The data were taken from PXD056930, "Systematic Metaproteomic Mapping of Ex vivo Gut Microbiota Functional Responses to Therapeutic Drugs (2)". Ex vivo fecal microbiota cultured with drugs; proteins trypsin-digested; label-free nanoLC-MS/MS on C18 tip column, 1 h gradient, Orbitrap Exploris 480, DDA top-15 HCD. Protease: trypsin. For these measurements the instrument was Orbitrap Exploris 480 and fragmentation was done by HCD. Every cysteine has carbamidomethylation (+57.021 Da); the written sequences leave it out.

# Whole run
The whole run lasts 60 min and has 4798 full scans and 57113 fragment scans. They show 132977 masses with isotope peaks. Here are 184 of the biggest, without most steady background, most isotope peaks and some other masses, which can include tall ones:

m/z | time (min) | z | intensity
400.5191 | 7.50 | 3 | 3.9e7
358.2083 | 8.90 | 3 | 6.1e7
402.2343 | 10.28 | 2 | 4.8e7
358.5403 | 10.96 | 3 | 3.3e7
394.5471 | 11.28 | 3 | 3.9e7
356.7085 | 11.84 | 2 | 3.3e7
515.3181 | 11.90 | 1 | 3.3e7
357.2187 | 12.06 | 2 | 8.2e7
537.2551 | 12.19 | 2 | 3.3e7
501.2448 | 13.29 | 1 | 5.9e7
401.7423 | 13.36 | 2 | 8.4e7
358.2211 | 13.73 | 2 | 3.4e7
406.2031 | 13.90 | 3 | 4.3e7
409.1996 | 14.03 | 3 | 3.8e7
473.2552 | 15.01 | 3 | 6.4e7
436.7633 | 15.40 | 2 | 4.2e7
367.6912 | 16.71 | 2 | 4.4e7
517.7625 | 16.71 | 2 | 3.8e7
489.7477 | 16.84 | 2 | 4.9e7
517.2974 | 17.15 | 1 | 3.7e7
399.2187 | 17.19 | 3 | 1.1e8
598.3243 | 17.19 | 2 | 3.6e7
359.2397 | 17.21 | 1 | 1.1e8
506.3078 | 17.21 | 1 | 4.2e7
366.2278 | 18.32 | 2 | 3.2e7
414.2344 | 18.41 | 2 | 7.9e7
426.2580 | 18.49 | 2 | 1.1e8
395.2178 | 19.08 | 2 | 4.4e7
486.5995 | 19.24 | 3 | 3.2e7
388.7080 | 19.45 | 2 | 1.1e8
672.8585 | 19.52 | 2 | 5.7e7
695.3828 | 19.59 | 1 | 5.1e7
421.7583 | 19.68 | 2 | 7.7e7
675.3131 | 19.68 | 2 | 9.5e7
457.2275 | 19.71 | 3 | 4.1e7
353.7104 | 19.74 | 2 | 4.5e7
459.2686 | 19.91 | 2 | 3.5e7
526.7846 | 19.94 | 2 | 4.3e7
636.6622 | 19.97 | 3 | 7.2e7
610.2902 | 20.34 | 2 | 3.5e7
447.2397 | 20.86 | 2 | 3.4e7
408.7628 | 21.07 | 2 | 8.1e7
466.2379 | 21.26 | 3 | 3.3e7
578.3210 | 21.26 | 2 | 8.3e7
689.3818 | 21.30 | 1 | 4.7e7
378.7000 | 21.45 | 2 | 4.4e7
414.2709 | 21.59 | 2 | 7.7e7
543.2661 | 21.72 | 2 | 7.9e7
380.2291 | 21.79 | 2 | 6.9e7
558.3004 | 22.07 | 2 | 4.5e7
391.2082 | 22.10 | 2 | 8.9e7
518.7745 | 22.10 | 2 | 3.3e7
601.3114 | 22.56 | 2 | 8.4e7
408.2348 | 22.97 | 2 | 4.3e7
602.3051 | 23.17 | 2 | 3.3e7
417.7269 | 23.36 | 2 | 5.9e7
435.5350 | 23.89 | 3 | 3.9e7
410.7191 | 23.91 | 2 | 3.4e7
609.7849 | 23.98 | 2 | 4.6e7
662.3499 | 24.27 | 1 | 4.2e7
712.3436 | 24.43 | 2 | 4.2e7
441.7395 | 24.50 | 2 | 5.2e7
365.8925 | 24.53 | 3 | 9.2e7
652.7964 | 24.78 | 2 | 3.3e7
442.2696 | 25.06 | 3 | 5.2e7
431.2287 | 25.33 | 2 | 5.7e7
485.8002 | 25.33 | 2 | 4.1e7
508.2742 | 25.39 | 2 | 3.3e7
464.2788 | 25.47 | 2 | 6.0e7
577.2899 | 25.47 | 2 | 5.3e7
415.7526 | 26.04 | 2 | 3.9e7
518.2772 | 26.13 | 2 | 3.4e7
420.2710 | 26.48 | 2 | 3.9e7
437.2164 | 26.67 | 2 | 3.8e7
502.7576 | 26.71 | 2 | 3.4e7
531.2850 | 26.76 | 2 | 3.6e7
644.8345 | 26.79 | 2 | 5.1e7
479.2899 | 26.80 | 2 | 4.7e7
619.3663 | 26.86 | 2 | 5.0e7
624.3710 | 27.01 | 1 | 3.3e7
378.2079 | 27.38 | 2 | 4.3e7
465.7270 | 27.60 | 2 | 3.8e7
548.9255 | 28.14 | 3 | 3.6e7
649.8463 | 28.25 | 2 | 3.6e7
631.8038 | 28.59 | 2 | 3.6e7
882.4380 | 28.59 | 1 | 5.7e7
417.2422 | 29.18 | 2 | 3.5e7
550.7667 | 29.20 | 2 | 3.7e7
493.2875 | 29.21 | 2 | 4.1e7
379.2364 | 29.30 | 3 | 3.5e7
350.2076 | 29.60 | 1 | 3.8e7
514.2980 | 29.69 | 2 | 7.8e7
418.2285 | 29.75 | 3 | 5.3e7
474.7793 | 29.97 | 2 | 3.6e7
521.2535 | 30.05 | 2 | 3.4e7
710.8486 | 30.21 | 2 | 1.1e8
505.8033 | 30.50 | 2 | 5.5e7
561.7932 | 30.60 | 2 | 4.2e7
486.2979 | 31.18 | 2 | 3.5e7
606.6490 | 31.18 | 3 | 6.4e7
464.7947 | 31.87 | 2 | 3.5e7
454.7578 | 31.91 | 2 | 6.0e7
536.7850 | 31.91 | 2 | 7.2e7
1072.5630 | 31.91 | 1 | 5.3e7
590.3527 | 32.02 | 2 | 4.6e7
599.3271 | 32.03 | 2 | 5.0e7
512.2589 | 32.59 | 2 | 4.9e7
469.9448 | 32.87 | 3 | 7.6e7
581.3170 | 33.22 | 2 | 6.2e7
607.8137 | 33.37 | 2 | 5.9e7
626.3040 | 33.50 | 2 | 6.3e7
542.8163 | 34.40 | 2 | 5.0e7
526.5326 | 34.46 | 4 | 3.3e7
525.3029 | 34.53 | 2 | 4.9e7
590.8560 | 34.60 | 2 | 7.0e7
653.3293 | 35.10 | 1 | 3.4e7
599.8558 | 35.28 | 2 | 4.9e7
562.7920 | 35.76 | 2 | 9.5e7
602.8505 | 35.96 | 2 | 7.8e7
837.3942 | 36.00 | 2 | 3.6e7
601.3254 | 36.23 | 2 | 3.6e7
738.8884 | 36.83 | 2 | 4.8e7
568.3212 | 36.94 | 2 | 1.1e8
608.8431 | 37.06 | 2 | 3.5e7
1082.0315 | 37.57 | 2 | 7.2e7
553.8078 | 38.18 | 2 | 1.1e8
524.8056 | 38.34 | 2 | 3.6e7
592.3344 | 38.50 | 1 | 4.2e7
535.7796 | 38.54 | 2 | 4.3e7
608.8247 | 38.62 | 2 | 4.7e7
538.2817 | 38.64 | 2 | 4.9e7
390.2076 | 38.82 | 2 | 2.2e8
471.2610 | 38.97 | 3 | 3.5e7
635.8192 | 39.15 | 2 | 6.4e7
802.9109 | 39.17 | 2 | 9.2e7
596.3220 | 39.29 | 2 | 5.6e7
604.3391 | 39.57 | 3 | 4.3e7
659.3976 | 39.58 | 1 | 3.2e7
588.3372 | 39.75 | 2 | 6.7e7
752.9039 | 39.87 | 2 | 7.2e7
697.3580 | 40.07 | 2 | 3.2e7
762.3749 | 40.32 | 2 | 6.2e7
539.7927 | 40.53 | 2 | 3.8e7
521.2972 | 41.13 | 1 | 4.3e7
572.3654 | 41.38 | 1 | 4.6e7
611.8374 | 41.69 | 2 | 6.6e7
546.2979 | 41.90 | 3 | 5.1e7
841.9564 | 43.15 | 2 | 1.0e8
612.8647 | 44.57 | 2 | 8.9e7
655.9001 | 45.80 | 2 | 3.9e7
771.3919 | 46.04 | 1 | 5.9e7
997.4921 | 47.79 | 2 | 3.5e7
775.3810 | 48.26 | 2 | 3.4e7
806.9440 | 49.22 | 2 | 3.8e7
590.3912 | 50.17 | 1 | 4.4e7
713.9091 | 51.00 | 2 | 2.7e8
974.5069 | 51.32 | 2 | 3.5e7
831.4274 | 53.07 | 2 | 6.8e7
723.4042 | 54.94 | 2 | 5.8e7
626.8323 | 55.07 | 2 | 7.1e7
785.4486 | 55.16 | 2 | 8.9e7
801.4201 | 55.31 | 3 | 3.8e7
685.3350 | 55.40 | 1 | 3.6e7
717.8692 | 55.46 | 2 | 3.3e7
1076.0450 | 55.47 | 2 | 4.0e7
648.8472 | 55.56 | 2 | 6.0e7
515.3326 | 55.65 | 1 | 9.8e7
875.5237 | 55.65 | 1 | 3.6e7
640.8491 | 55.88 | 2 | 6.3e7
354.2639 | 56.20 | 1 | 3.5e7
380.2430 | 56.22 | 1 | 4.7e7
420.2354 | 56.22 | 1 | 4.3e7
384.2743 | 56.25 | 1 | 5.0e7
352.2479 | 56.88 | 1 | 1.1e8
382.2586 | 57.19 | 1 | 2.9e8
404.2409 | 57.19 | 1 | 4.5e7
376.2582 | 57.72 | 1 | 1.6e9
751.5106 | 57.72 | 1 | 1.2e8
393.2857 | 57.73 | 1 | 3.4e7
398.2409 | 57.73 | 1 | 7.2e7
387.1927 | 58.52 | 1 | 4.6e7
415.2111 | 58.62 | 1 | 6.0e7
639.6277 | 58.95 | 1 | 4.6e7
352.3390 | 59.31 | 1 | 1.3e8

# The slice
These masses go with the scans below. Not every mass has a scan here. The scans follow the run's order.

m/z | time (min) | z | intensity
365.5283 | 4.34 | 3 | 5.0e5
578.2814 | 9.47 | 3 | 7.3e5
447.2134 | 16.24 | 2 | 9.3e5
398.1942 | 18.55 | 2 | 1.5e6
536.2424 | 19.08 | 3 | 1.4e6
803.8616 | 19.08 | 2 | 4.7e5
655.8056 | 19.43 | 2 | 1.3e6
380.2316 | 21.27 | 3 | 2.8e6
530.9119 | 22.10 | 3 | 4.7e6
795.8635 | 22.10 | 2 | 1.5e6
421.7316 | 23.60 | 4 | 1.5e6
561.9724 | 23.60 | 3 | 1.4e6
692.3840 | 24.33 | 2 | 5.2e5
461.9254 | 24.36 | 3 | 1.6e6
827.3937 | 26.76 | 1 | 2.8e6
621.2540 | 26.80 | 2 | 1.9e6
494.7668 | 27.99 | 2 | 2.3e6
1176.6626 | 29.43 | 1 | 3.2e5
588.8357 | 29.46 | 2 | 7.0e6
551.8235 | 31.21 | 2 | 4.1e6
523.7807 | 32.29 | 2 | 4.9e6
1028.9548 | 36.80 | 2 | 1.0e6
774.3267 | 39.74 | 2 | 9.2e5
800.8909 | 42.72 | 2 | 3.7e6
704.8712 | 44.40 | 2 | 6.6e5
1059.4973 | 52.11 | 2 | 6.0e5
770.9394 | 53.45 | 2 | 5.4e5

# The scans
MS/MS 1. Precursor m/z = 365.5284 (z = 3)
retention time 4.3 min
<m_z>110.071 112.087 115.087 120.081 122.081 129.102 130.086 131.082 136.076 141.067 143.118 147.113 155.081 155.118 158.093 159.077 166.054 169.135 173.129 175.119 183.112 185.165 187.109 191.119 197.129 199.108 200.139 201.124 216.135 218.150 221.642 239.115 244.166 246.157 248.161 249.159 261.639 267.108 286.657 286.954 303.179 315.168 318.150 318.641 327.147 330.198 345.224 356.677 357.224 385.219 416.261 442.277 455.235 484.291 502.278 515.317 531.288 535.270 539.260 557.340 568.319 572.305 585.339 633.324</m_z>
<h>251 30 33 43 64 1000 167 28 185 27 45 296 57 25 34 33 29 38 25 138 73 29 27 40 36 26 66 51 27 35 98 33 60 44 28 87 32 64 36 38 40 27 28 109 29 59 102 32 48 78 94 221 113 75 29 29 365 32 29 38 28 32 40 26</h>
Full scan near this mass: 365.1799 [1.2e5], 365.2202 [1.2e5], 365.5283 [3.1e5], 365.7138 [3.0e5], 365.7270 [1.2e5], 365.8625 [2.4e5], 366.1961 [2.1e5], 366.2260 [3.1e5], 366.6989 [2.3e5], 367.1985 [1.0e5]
Explained peaks: 175.119: y1, 246.157: y2, 345.224: y3, 442.277: y4, 221.642: y4²⁺, 267.108: b2, 539.260: b5, 158.093: y1-NH3, 318.150: b6-H2O²⁺, 318.641: b6-NH3²⁺, 239.115: a2, 110.071: Imm-H, 112.087: Imm-R-NH3
Shortlist: {"HEGSKNPVAR": "99%"}

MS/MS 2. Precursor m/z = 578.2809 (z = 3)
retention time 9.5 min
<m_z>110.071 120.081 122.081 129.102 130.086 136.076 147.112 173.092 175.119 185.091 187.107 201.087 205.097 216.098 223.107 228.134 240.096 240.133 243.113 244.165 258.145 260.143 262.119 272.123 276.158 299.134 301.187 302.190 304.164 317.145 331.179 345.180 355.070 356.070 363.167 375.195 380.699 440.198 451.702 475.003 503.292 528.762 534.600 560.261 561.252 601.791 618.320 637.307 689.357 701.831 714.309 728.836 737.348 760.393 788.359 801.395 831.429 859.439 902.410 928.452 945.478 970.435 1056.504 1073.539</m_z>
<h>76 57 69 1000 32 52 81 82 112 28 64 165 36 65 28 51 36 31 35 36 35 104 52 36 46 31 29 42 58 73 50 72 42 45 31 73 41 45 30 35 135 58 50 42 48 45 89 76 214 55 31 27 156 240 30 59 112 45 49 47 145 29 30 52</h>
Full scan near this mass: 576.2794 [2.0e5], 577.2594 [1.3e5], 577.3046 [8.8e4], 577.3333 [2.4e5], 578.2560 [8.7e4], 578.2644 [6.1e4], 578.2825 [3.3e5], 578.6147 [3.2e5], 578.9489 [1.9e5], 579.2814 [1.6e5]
Explained peaks: 689.357: y7, 760.393: y8, 831.429: y9, 801.395: y16²⁺, 534.600: y16³⁺, 201.087: b2, 173.092: a2
Shortlist: {"EAERDAEVAAELAASAQ selected as M+2": "30%", "MVSWGGEKRGGAEGSPK": "5%"}

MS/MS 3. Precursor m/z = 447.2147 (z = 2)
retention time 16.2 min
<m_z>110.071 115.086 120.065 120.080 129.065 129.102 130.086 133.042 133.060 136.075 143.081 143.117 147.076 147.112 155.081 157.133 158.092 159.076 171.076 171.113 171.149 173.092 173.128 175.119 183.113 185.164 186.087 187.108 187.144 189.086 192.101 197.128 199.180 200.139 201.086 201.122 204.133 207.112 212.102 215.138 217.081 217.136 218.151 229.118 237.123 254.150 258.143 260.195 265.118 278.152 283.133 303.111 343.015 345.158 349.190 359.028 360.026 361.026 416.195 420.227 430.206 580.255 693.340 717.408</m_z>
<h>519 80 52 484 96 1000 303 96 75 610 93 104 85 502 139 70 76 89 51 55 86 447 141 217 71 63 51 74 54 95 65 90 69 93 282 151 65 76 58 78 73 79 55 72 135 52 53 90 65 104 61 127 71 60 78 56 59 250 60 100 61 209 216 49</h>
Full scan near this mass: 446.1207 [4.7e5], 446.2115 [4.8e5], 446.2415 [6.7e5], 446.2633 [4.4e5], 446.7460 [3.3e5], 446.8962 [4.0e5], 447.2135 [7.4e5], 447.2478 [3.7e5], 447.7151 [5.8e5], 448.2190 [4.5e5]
Explained peaks: 147.112: y1, 278.152: y2, 349.190: y3, 420.227: y4, 580.255: y5, 693.340: y6, 201.086: b2, 129.102: y1-H2O, 130.086: y1-NH3, 173.092: a2, 303.111: CAA internal, 345.158: ICA internal, 416.195: ICAA internal, 133.042: Imm-C(cam)
Shortlist: {"AEICAAMK": "99%"}

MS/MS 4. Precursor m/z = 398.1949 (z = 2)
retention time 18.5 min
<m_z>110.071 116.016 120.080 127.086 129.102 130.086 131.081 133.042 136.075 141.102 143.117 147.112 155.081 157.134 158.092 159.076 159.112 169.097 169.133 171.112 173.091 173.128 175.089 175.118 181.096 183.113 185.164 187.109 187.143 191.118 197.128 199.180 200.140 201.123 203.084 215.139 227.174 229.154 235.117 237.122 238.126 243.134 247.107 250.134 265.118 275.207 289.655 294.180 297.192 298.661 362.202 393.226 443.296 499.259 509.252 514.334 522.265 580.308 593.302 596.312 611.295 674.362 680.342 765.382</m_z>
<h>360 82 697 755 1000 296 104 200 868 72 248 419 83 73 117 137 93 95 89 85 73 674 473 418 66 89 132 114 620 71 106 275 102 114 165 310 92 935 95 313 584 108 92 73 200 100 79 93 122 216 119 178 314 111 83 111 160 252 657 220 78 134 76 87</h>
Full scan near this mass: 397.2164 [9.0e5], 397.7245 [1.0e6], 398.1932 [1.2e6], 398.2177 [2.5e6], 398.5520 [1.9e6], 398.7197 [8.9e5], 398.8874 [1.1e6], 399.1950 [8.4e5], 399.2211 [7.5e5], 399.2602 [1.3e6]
Explained peaks: 175.118: y1, 393.226: y3, 522.265: y4, 593.302: y5, 203.084: b2, 158.092: y1-NH3, 175.089: a2, 120.080: Imm-F
Shortlist: {"AMAEAFR": "90%"}

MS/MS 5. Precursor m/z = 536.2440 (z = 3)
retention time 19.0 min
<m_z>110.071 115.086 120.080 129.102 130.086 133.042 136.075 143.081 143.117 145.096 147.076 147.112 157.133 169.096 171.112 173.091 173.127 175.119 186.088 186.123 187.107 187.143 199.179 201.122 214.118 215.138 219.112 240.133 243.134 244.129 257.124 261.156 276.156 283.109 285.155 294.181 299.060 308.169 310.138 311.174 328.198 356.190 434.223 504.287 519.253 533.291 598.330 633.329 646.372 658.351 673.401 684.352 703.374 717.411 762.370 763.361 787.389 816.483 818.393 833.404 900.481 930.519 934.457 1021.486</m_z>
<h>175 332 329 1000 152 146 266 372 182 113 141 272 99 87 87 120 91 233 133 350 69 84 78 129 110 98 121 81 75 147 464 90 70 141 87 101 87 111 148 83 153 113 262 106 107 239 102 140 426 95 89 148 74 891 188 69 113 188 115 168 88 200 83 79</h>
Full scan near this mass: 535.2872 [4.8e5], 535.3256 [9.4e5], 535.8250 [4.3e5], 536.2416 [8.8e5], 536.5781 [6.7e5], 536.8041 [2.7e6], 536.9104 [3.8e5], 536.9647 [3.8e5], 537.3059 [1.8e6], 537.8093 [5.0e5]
Explained peaks: 175.119: y1, 504.287: y4, 633.329: y5, 762.370: y6, 833.404: y7, 934.457: y8, 1021.486: y9, 283.109: a2, 120.080: Imm-F, 136.075: Imm-Y
Shortlist: {"M[+15.9949]YAGFSTAEESNKR": "99%"}
Probable co-eluting peptide: AANVALVGTEK (2+), giving 143.081: b2, 147.112: y1, 257.124: b3, 276.156: y2, 356.190: b4, 434.223: y4, 533.291: y5, 646.372: y6, 717.411: y7, 816.483: y8, 930.519: y9

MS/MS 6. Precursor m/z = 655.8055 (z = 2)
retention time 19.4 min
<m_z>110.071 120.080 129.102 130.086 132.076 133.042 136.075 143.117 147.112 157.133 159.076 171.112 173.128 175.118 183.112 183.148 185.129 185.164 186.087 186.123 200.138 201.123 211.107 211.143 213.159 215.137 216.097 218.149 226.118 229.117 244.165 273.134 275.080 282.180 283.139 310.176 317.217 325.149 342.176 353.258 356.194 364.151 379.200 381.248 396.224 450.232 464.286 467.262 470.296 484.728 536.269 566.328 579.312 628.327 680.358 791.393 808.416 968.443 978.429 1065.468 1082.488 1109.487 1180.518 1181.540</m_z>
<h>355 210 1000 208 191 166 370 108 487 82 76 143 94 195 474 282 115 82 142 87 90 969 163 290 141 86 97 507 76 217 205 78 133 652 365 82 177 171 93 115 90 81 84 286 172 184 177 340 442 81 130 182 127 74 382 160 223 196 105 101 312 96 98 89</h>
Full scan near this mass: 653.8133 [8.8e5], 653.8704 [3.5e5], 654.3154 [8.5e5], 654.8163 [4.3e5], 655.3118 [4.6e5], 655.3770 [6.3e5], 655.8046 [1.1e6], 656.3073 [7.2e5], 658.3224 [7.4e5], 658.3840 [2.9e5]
Explained peaks: 147.112: y1, 218.149: y2, 317.217: y3, 464.286: y4, 579.312: y5, 680.358: y6, 808.416: y7, 968.443: y8, 484.728: y8²⁺, 1082.488: y9, 229.117: b2, 129.102: y1-H2O, 130.086: y1-NH3, 200.138: y2-H2O, 791.393: y7-NH3, 1065.468: y9-NH3, 211.107: b2-H2O, 325.149: b3-H2O, 201.123: a2, 364.151: TDF internal, 120.080: Imm-F, 133.042: Imm-C(cam)
Shortlist: {"EVNCQTDFVAK": "99%"}

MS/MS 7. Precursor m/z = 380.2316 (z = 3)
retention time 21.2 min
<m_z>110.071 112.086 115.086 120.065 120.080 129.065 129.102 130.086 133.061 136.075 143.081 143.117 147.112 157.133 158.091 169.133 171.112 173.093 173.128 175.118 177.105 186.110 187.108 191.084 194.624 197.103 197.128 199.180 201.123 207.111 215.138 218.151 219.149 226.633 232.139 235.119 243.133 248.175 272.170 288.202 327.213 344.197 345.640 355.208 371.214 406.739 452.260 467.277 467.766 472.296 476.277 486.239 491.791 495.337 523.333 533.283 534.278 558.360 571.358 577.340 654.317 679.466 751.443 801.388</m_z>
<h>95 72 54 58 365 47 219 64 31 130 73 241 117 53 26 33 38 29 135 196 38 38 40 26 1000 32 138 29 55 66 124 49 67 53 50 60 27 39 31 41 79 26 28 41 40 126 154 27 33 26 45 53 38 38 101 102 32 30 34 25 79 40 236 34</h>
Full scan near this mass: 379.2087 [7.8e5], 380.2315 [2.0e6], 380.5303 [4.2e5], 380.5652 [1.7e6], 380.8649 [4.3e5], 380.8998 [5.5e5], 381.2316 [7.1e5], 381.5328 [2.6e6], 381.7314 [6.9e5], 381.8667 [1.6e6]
Explained peaks: 175.118: y1, 194.624: y3²⁺, 406.739: y7²⁺, 171.112: b2, 327.213: b3, 523.333: b5, 751.443: b7, 158.091: y1-NH3, 371.214: y3-NH3, 186.110: y3-NH3²⁺, 486.239: y4-NH3, 243.133: y4-H2O²⁺, 476.277: y8-NH3²⁺, 143.117: a2, 495.337: a5, 169.133: PV-CO internal, 197.128: PV internal, 112.086: Imm-R-NH3
Shortlist: {"GIRPVIDGRR": "98%"}

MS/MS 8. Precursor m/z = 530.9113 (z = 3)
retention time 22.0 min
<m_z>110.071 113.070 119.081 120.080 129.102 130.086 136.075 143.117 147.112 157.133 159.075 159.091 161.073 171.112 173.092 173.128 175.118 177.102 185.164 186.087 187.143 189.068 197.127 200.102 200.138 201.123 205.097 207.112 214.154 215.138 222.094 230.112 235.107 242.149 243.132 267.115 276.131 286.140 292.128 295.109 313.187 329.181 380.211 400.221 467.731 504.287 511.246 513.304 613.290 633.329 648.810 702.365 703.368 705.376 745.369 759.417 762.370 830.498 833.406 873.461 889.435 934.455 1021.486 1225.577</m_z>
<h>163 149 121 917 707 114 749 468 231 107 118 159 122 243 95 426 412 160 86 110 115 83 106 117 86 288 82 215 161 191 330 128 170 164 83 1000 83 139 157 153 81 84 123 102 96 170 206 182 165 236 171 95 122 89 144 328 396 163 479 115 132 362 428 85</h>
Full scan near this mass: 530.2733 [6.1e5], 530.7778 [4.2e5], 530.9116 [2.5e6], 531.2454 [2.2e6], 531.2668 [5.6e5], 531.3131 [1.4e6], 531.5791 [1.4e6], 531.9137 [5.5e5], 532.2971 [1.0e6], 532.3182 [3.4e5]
Compared with scan 5, this peptide measures about 16.00 Da lighter. Shared peaks include that scan's y1, y4, y5, y6, y7, y8 and y9.
Explained peaks: 175.118: y1, 504.287: y4, 633.329: y5, 762.370: y6, 833.406: y7, 934.455: y8, 467.731: y8²⁺, 1021.486: y9, 511.246: y9²⁺, 1225.577: y11, 613.290: y11²⁺, 648.810: y12²⁺, 295.109: b2, 267.115: a2, 173.092: TA internal, 177.102: GF-CO internal, 205.097: GF internal, 207.112: YA-CO internal, 235.107: YA internal, 276.131: AGF internal, 292.128: YAG internal, 120.080: Imm-F, 136.075: Imm-Y
Shortlist: {"MYAGFSTAEESNKR": "99%"}

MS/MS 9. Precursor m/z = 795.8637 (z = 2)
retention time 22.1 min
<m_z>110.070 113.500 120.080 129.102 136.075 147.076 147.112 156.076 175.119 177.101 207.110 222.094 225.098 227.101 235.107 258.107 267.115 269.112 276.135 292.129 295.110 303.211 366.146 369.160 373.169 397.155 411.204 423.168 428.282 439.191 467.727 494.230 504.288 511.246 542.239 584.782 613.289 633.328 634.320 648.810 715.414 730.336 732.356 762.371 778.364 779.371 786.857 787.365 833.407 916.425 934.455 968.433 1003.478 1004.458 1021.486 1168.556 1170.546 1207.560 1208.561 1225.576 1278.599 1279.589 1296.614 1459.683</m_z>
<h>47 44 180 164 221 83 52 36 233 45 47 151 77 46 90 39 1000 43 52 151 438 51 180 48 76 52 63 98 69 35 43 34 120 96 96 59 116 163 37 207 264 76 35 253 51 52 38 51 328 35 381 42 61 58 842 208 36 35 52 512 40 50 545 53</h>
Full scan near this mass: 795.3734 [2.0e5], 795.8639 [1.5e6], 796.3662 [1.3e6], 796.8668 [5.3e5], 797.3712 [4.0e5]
Same neutral mass as scan 8, in a different charge state and at about the same time. The peaks in common include that scan's y7, y8, y8²⁺, y9, y9²⁺, y11, y11²⁺ and y12²⁺.
Explained peaks: 175.119: y1, 303.211: y2, 504.288: y4, 633.328: y5, 762.371: y6, 833.407: y7, 934.455: y8, 467.727: y8²⁺, 1021.486: y9, 511.246: y9²⁺, 1168.556: y10, 584.782: y10²⁺, 1225.576: y11, 613.289: y11²⁺, 1296.614: y12, 648.810: y12²⁺, 1459.683: y13, 730.336: y13²⁺, 295.110: b2, 366.146: b3, 423.168: b4, 1003.478: y9-H2O, 1004.458: y9-NH3, 1207.560: y11-H2O, 1278.599: y12-H2O, 1279.589: y12-NH3, 267.115: a2, 786.857: precursor-H2O²⁺, 207.110: YA-CO internal, 235.107: YA internal, 276.135: AGF internal, 292.129: YAG internal, 120.080: Imm-F, 136.075: Imm-Y, 787.365: precursor-H2O²⁺ M+1, 1208.561: y11-H2O M+1
Shortlist: {"MYAGFSTAEESNKR": "99%"}

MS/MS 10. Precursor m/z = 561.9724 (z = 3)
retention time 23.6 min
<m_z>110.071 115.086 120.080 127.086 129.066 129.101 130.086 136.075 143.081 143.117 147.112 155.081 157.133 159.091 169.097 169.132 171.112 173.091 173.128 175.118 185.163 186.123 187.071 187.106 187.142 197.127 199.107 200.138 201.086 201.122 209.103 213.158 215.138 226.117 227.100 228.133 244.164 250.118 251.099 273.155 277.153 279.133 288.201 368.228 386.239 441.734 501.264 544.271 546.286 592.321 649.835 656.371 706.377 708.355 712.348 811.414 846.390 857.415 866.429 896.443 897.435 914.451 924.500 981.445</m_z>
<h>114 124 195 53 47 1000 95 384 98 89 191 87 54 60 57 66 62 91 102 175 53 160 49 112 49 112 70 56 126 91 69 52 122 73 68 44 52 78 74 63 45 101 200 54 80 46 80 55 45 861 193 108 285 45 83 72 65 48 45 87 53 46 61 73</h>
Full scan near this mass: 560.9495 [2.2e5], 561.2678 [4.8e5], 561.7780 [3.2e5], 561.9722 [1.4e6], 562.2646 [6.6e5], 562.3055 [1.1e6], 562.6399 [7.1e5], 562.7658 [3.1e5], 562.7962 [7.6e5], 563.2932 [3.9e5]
Explained peaks: 175.118: y1, 288.201: y2, 546.286: y4, 592.321: y10²⁺, 649.835: y11²⁺, 706.377: y12²⁺, 273.155: b3, 386.239: b4, 501.264: b5, 857.415: y7-NH3, 368.228: b4-H2O
Shortlist: {"SGKLDPVIGRDEEIR": "90%"}

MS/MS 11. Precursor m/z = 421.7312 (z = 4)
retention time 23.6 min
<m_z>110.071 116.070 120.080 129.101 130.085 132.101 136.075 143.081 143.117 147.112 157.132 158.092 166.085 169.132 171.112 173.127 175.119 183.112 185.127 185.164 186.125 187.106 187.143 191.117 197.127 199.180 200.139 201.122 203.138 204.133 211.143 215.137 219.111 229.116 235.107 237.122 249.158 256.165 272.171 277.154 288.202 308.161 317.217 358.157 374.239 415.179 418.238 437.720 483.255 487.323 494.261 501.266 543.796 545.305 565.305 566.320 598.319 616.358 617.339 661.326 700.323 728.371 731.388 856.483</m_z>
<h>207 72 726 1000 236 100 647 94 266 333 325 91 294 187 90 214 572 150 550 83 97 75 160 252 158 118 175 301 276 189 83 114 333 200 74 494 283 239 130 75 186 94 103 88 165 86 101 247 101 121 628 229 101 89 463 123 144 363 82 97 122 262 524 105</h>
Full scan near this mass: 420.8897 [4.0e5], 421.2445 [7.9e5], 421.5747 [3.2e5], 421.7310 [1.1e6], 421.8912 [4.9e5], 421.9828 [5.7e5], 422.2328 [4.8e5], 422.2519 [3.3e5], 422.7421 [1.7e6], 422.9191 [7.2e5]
The same neutral mass as scan 10, at another charge and at about the same time. The peaks in common include that scan's b5, y1 and y2.
Explained peaks: 175.119: y1, 288.202: y2, 437.720: y7²⁺, 494.261: y8²⁺, 543.796: y9²⁺, 501.266: b5, 598.319: b6, 158.092: y1-NH3, 483.255: b5-H2O
Shortlist: {"SGKLDPVIGRDEEIR": "99%"}

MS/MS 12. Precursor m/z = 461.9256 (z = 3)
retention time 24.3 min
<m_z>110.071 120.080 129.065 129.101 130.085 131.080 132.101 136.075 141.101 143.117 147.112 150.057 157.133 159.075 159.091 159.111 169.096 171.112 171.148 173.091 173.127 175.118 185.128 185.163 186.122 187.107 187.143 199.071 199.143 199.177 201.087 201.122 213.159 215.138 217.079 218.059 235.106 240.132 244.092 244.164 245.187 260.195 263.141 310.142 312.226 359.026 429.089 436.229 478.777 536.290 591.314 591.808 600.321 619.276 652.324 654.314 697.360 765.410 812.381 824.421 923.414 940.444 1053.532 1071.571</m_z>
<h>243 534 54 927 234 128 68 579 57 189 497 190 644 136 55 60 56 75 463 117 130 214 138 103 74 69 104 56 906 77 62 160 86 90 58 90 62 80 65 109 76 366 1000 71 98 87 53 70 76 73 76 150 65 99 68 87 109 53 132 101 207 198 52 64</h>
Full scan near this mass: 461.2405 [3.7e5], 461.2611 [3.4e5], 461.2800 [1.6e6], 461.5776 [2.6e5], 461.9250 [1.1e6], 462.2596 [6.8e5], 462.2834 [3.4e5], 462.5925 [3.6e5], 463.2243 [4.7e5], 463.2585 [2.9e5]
Explained peaks: 147.112: y1, 260.195: y2, 478.777: y9²⁺, 1071.571: y10, 536.290: y10²⁺, 600.321: y11²⁺, 185.128: b2, 129.101: y1-H2O, 130.085: y1-NH3, 591.314: y11-H2O²⁺, 591.808: y11-NH3²⁺, 652.324: b7-NH3, 157.133: a2, 244.092: DAG internal
Shortlist: {"ALQDAGLRPSDLK": "90%"}

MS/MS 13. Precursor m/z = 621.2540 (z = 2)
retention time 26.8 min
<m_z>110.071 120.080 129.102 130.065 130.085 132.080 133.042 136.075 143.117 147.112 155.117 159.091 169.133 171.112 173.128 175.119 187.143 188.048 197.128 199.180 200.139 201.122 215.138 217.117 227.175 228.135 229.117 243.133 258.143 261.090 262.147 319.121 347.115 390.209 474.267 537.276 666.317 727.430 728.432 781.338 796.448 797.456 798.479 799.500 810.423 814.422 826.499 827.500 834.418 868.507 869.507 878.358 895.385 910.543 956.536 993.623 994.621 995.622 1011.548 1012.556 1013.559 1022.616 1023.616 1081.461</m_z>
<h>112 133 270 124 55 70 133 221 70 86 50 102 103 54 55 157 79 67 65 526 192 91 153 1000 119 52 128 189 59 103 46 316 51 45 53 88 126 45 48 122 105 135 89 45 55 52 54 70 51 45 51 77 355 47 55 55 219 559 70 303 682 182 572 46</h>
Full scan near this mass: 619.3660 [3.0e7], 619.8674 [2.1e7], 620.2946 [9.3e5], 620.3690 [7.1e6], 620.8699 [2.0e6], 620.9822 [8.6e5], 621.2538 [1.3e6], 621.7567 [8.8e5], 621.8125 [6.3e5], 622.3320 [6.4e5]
Explained peaks: 175.119: y1, 262.147: y2, 390.209: y3, 537.276: y4, 666.317: y5, 781.338: y6, 895.385: y7, 1081.461: y8, 347.115: b2, 878.358: y7-NH3, 133.042: a1, 319.121: a2, 120.080: Imm-F, 159.091: Imm-W
Shortlist: {"CWNDEFQSR": "99%"}

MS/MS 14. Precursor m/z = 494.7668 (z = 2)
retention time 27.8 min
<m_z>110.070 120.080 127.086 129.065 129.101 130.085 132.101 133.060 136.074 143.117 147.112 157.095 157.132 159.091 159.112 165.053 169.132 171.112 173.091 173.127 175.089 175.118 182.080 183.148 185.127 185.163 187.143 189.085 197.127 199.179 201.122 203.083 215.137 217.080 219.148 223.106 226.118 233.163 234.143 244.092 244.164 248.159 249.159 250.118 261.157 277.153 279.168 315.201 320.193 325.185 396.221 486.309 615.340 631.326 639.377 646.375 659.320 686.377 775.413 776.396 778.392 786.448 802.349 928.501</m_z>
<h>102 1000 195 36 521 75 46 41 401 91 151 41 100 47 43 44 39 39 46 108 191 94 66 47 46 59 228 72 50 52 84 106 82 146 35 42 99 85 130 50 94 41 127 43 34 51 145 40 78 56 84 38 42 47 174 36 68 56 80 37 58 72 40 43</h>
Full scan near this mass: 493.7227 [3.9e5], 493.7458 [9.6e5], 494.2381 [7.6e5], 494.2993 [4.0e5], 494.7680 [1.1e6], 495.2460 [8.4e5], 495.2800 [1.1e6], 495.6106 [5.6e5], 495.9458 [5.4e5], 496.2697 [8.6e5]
Explained peaks: 147.112: y1, 244.164: y2, 315.201: y3, 639.377: y6, 320.193: y6²⁺, 786.448: y7, 203.083: b2, 129.101: y1-H2O, 130.085: y1-NH3, 175.089: a2, 325.185: PQV internal, 396.221: PQVA internal, 120.080: Imm-F
Shortlist: {"AMFPQVAPK": "98%"}

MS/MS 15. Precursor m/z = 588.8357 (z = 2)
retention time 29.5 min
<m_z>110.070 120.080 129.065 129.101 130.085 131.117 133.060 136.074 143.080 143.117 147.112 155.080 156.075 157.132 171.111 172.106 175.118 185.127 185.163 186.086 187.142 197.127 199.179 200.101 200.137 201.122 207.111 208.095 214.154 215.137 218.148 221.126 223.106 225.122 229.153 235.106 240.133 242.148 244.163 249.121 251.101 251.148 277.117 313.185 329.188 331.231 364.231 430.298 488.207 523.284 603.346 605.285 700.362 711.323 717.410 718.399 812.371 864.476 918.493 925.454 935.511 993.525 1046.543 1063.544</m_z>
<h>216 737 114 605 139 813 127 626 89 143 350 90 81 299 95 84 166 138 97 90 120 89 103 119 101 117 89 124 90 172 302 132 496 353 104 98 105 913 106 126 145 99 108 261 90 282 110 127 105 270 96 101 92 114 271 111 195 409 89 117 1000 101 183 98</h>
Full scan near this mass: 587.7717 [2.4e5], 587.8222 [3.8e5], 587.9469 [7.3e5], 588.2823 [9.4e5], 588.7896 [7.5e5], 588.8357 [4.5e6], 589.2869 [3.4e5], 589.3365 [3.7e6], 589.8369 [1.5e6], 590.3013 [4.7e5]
Explained peaks: 147.112: y1, 218.148: y2, 331.231: y3, 430.298: y4, 717.410: y7, 864.476: y8, 935.511: y9, 242.148: b2, 313.185: b3, 129.101: y1-H2O, 130.085: y1-NH3, 200.137: y2-H2O, 201.122: y2-NH3, 918.493: y9-NH3, 1046.543: y10-NH3, 523.284: y10-H2O²⁺, 225.122: b2-NH3, 214.154: a2, 157.132: IA-CO internal, 172.106: QA-CO internal, 185.127: IA internal, 200.101: QA internal, 249.121: FE-CO internal, 277.117: FE internal, 120.080: Imm-F
Shortlist: {"IQAFEGTVIAK": "99%"}

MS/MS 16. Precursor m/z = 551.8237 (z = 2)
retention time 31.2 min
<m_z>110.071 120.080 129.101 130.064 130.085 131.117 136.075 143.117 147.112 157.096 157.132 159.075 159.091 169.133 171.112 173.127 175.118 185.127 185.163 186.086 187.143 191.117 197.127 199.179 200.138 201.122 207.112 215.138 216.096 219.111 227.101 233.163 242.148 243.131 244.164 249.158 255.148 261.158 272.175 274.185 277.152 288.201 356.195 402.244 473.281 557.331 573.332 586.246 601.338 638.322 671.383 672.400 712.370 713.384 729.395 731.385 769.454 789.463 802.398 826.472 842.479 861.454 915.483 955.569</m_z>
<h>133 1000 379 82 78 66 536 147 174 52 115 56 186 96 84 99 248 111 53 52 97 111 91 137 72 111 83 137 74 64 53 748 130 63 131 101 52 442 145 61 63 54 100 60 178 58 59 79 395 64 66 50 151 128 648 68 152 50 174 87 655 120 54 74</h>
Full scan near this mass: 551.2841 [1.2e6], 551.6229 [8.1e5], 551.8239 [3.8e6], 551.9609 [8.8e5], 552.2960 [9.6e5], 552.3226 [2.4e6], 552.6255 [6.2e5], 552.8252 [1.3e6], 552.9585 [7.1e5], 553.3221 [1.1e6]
Explained peaks: 175.118: y1, 288.201: y2, 402.244: y3, 473.281: y4, 601.338: y5, 729.395: y6, 842.479: y7, 955.569: y8, 261.158: b2, 712.370: y6-NH3, 233.163: a2, 186.086: AN internal, 242.148: IQ internal, 120.080: Imm-F
Shortlist: {"FLIQQANIR": "50%", "FLIQQANLR": "50%"}

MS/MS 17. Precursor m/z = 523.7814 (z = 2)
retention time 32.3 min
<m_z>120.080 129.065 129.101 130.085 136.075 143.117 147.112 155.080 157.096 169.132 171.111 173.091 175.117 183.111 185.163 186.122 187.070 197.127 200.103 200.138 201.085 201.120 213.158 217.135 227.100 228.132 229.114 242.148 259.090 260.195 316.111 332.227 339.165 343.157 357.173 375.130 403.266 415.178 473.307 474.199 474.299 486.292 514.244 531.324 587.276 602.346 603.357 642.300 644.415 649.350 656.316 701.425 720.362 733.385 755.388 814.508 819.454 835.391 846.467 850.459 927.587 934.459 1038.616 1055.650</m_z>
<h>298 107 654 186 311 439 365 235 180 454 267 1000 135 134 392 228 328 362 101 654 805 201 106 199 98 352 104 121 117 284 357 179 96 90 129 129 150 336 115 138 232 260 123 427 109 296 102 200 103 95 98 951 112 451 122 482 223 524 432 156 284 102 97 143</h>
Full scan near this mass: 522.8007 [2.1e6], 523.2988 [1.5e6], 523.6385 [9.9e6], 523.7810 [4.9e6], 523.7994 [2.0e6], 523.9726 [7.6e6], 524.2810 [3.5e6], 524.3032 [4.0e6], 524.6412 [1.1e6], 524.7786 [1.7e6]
Explained peaks: 147.112: y1, 260.195: y2, 473.307: y4, 602.346: y5, 733.385: y6, 846.467: y7, 201.085: b2, 129.101: y1-H2O, 130.085: y1-NH3, 173.091: a2, 343.157: ENV internal, 375.130: MEN internal, 474.199: MENV internal
Shortlist: {"AELMENVLK": "99%"}

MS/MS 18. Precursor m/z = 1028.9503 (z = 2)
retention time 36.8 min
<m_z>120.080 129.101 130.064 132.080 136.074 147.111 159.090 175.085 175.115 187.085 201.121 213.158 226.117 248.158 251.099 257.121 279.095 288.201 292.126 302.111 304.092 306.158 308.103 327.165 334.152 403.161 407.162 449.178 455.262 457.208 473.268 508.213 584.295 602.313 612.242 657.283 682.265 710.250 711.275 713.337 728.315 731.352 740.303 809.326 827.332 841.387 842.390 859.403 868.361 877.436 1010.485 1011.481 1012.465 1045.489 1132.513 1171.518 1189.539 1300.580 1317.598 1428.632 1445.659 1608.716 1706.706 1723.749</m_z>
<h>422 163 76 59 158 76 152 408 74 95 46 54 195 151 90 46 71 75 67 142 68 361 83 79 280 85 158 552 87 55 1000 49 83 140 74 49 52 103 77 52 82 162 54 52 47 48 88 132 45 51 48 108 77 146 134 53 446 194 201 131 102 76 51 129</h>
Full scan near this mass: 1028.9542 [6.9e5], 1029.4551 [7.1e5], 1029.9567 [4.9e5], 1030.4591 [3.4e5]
Explained peaks: 147.111: y1, 248.158: y2, 473.268: y4, 602.313: y5, 731.352: y6, 859.403: y7, 1045.489: y8, 1132.513: y9, 1189.539: y10, 1317.598: y11, 1445.659: y12, 1608.716: y13, 1723.749: y14, 334.152: b2, 449.178: b3, 612.242: b4, 740.303: b5, 868.361: b6, 129.101: y1-H2O, 455.262: y4-H2O, 584.295: y5-H2O, 713.337: y6-H2O, 842.390: y7-NH3, 1171.518: y10-H2O, 1300.580: y11-NH3, 1428.632: y12-NH3, 1706.706: y14-NH3, 306.158: a2, 226.117: PQ internal, 251.099: DY-CO internal, 257.121: QQ internal, 279.095: DY internal, 292.126: YQ internal, 302.111: WD internal, 327.165: PQT internal, 120.080: Imm-F, 136.074: Imm-Y, 159.090: Imm-W
Shortlist: {"FWDYQQGSWQEEPQTK": "99%"}

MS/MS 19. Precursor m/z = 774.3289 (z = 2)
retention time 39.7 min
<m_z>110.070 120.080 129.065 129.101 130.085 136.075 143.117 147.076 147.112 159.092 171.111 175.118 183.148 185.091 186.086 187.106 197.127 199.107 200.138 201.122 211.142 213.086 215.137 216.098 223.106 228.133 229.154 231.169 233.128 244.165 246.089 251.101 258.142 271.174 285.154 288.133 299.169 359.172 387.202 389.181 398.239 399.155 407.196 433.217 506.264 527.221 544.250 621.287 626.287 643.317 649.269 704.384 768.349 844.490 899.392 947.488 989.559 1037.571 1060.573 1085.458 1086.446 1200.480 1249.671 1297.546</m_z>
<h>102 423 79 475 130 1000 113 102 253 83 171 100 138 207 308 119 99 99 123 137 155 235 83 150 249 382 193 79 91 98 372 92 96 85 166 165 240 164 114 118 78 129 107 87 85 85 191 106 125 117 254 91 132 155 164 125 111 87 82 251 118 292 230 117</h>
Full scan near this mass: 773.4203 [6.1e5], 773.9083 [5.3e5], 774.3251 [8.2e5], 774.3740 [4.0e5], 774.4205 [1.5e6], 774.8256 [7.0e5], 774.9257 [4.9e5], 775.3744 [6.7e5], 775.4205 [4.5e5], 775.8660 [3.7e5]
Explained peaks: 147.112: y1, 407.196: y3, 506.264: y4, 621.287: y5, 768.349: y6, 899.392: y7, 1085.458: y9, 1200.480: y10, 1297.546: y11, 649.269: y11²⁺, 251.101: b2, 129.101: y1-H2O, 130.085: y1-NH3, 258.142: y2-H2O, 389.181: y3-H2O, 223.106: a2, 120.080: Imm-F, 136.075: Imm-Y
Shortlist: {"YSPDGEMFDVMEK": "90%"}

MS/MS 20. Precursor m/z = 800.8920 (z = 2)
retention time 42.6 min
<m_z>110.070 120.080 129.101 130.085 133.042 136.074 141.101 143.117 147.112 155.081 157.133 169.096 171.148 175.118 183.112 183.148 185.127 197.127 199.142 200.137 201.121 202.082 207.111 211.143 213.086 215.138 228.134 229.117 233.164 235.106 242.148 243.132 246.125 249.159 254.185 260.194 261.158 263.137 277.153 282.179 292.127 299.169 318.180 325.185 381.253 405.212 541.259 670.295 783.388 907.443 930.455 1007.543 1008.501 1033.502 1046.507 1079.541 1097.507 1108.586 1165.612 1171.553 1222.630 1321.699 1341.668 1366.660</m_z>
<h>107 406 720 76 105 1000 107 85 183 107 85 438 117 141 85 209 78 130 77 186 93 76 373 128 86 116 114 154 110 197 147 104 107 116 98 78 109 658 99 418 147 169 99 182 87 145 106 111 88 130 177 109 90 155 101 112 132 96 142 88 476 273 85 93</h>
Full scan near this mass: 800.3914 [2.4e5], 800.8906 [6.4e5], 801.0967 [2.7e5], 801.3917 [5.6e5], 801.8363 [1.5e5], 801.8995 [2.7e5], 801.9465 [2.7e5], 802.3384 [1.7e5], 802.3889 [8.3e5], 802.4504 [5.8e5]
Explained peaks: none made
Shortlist: unknown

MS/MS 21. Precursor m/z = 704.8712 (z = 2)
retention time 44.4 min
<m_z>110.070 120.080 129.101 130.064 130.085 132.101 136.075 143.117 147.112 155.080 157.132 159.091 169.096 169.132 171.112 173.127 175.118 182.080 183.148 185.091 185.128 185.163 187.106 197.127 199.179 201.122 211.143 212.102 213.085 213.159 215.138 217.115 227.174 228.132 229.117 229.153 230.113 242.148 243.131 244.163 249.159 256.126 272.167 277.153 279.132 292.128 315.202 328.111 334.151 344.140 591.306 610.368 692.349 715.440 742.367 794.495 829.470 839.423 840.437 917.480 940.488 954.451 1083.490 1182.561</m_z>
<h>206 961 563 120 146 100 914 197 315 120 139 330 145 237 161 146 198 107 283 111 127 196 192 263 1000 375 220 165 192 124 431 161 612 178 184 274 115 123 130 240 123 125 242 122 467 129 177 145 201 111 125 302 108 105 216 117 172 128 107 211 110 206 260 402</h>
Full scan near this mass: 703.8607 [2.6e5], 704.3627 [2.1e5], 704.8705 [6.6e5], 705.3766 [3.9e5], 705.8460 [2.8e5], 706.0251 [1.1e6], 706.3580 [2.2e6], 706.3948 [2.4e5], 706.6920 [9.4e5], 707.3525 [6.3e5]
Explained peaks: 147.112: y1, 244.163: y2, 315.202: y3, 591.306: y5, 692.349: y6, 839.423: y7, 954.451: y8, 1083.490: y9, 1182.561: y10, 227.174: b2, 129.101: y1-H2O, 130.085: y1-NH3, 199.179: a2, 344.140: VED internal, 120.080: Imm-F
Shortlist: {"IIVEDFTFEAPK": "99%"}

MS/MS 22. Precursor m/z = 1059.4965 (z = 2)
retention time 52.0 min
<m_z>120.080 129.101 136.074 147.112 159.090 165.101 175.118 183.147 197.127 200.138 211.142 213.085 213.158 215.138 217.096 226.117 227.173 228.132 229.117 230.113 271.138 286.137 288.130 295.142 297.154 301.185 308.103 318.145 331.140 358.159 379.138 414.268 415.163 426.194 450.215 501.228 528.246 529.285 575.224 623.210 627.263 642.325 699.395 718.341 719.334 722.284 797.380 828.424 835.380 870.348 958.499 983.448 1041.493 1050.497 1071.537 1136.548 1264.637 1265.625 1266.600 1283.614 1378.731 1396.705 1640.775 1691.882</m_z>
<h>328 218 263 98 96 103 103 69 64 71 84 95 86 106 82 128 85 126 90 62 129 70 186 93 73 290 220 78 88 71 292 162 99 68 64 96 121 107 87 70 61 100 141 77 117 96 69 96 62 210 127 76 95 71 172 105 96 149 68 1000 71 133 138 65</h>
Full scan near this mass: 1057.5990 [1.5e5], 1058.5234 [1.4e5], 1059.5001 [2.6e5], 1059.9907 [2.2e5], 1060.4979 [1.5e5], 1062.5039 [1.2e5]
Explained peaks: 147.112: y1, 301.185: y3, 414.268: y4, 529.285: y5, 699.395: y7, 828.424: y8, 1071.537: y10, 1283.614: y12, 642.325: y12²⁺, 1396.705: y13, 1640.775: y15, 308.103: b2, 379.138: b3, 722.284: b6, 835.380: b7, 129.101: y1-H2O, 1265.625: y12-H2O, 1266.600: y12-NH3, 575.224: b5-H2O, 1050.497: precursor-H2O²⁺, 183.147: IP-CO internal, 211.142: IP internal, 213.085: PD internal, 229.117: LD internal, 286.137: AVD internal, 331.140: CAV internal, 358.159: DEI internal, 120.080: Imm-F, 159.090: Imm-W
Shortlist: {"FCAVDEIPDGWEGLDIGPK": "99%"}

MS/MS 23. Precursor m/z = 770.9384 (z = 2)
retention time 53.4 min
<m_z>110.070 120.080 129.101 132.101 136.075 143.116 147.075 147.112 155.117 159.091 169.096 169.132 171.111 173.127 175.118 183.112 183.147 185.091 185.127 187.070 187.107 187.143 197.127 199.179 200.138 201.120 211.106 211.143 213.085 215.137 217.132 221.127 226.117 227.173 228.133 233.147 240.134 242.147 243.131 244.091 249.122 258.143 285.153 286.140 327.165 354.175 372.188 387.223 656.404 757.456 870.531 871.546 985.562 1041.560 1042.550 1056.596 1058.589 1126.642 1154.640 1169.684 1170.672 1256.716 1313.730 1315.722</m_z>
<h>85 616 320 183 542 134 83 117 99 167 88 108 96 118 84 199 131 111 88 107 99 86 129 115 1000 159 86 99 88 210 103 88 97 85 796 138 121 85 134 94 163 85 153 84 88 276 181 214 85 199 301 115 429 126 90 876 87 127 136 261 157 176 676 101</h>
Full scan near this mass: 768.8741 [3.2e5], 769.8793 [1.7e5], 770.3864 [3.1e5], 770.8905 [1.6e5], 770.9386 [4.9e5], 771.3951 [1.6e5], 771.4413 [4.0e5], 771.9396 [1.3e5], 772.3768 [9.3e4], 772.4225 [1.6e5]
Explained peaks: 132.101: y1, 387.223: y4, 656.404: y6, 757.456: y7, 870.531: y8, 985.562: y9, 1056.596: y10, 1169.684: y11, 1256.716: y12, 1313.730: y13, 228.133: b2, 285.153: b3, 372.188: b4, 1041.560: b10, 1154.640: b11, 185.127: y2-H2O, 211.106: b2-NH3, 354.175: b4-H2O, 200.138: a2, 1126.642: a11, 143.116: LG-CO internal, 171.111: LG internal, 173.127: SI-CO internal, 183.112: SI-H2O internal, 183.147: LP-CO internal, 185.091: PS internal, 187.070: AD internal, 187.143: LT-CO internal, 197.127: LT-H2O internal, 201.120: SI internal, 211.143: LP internal, 215.137: LT internal, 240.134: LGS-H2O internal, 258.143: LGS internal
Shortlist: {"NLGSIADLTRLPSAL": "99%"}

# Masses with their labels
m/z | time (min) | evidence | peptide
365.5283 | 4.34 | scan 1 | HEGSKNPVAR
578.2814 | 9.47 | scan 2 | EAERDAEVAAELAASAQ selected as M+2 (only a guess)
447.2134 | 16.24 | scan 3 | AEICAAMK
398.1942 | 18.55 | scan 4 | AMAEAFR
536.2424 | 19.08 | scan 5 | M[+15.9949]YAGFSTAEESNKR
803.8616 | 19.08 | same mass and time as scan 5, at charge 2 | M[+15.9949]YAGFSTAEESNKR
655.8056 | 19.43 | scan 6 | EVNCQTDFVAK
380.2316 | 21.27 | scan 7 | GIRPVIDGRR
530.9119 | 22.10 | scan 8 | MYAGFSTAEESNKR
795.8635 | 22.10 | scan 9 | MYAGFSTAEESNKR
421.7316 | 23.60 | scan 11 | SGKLDPVIGRDEEIR
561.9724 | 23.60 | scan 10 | SGKLDPVIGRDEEIR
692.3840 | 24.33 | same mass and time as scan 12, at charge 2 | ALQDAGLRPSDLK
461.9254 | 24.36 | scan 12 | ALQDAGLRPSDLK
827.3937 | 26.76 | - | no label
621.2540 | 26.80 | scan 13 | CWNDEFQSR
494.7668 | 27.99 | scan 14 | AMFPQVAPK
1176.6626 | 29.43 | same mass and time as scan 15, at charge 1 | IQAFEGTVIAK
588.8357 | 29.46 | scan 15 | IQAFEGTVIAK
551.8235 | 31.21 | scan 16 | FLIQQANIR (I or L uncertain)
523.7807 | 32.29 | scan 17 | AELMENVLK
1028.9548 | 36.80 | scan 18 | FWDYQQGSWQEEPQTK
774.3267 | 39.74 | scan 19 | YSPDGEMFDVMEK
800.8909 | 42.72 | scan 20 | no label
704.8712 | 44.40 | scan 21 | IIVEDFTFEAPK
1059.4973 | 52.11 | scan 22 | FCAVDEIPDGWEGLDIGPK
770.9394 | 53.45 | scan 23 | NLGSIADLTRLPSAL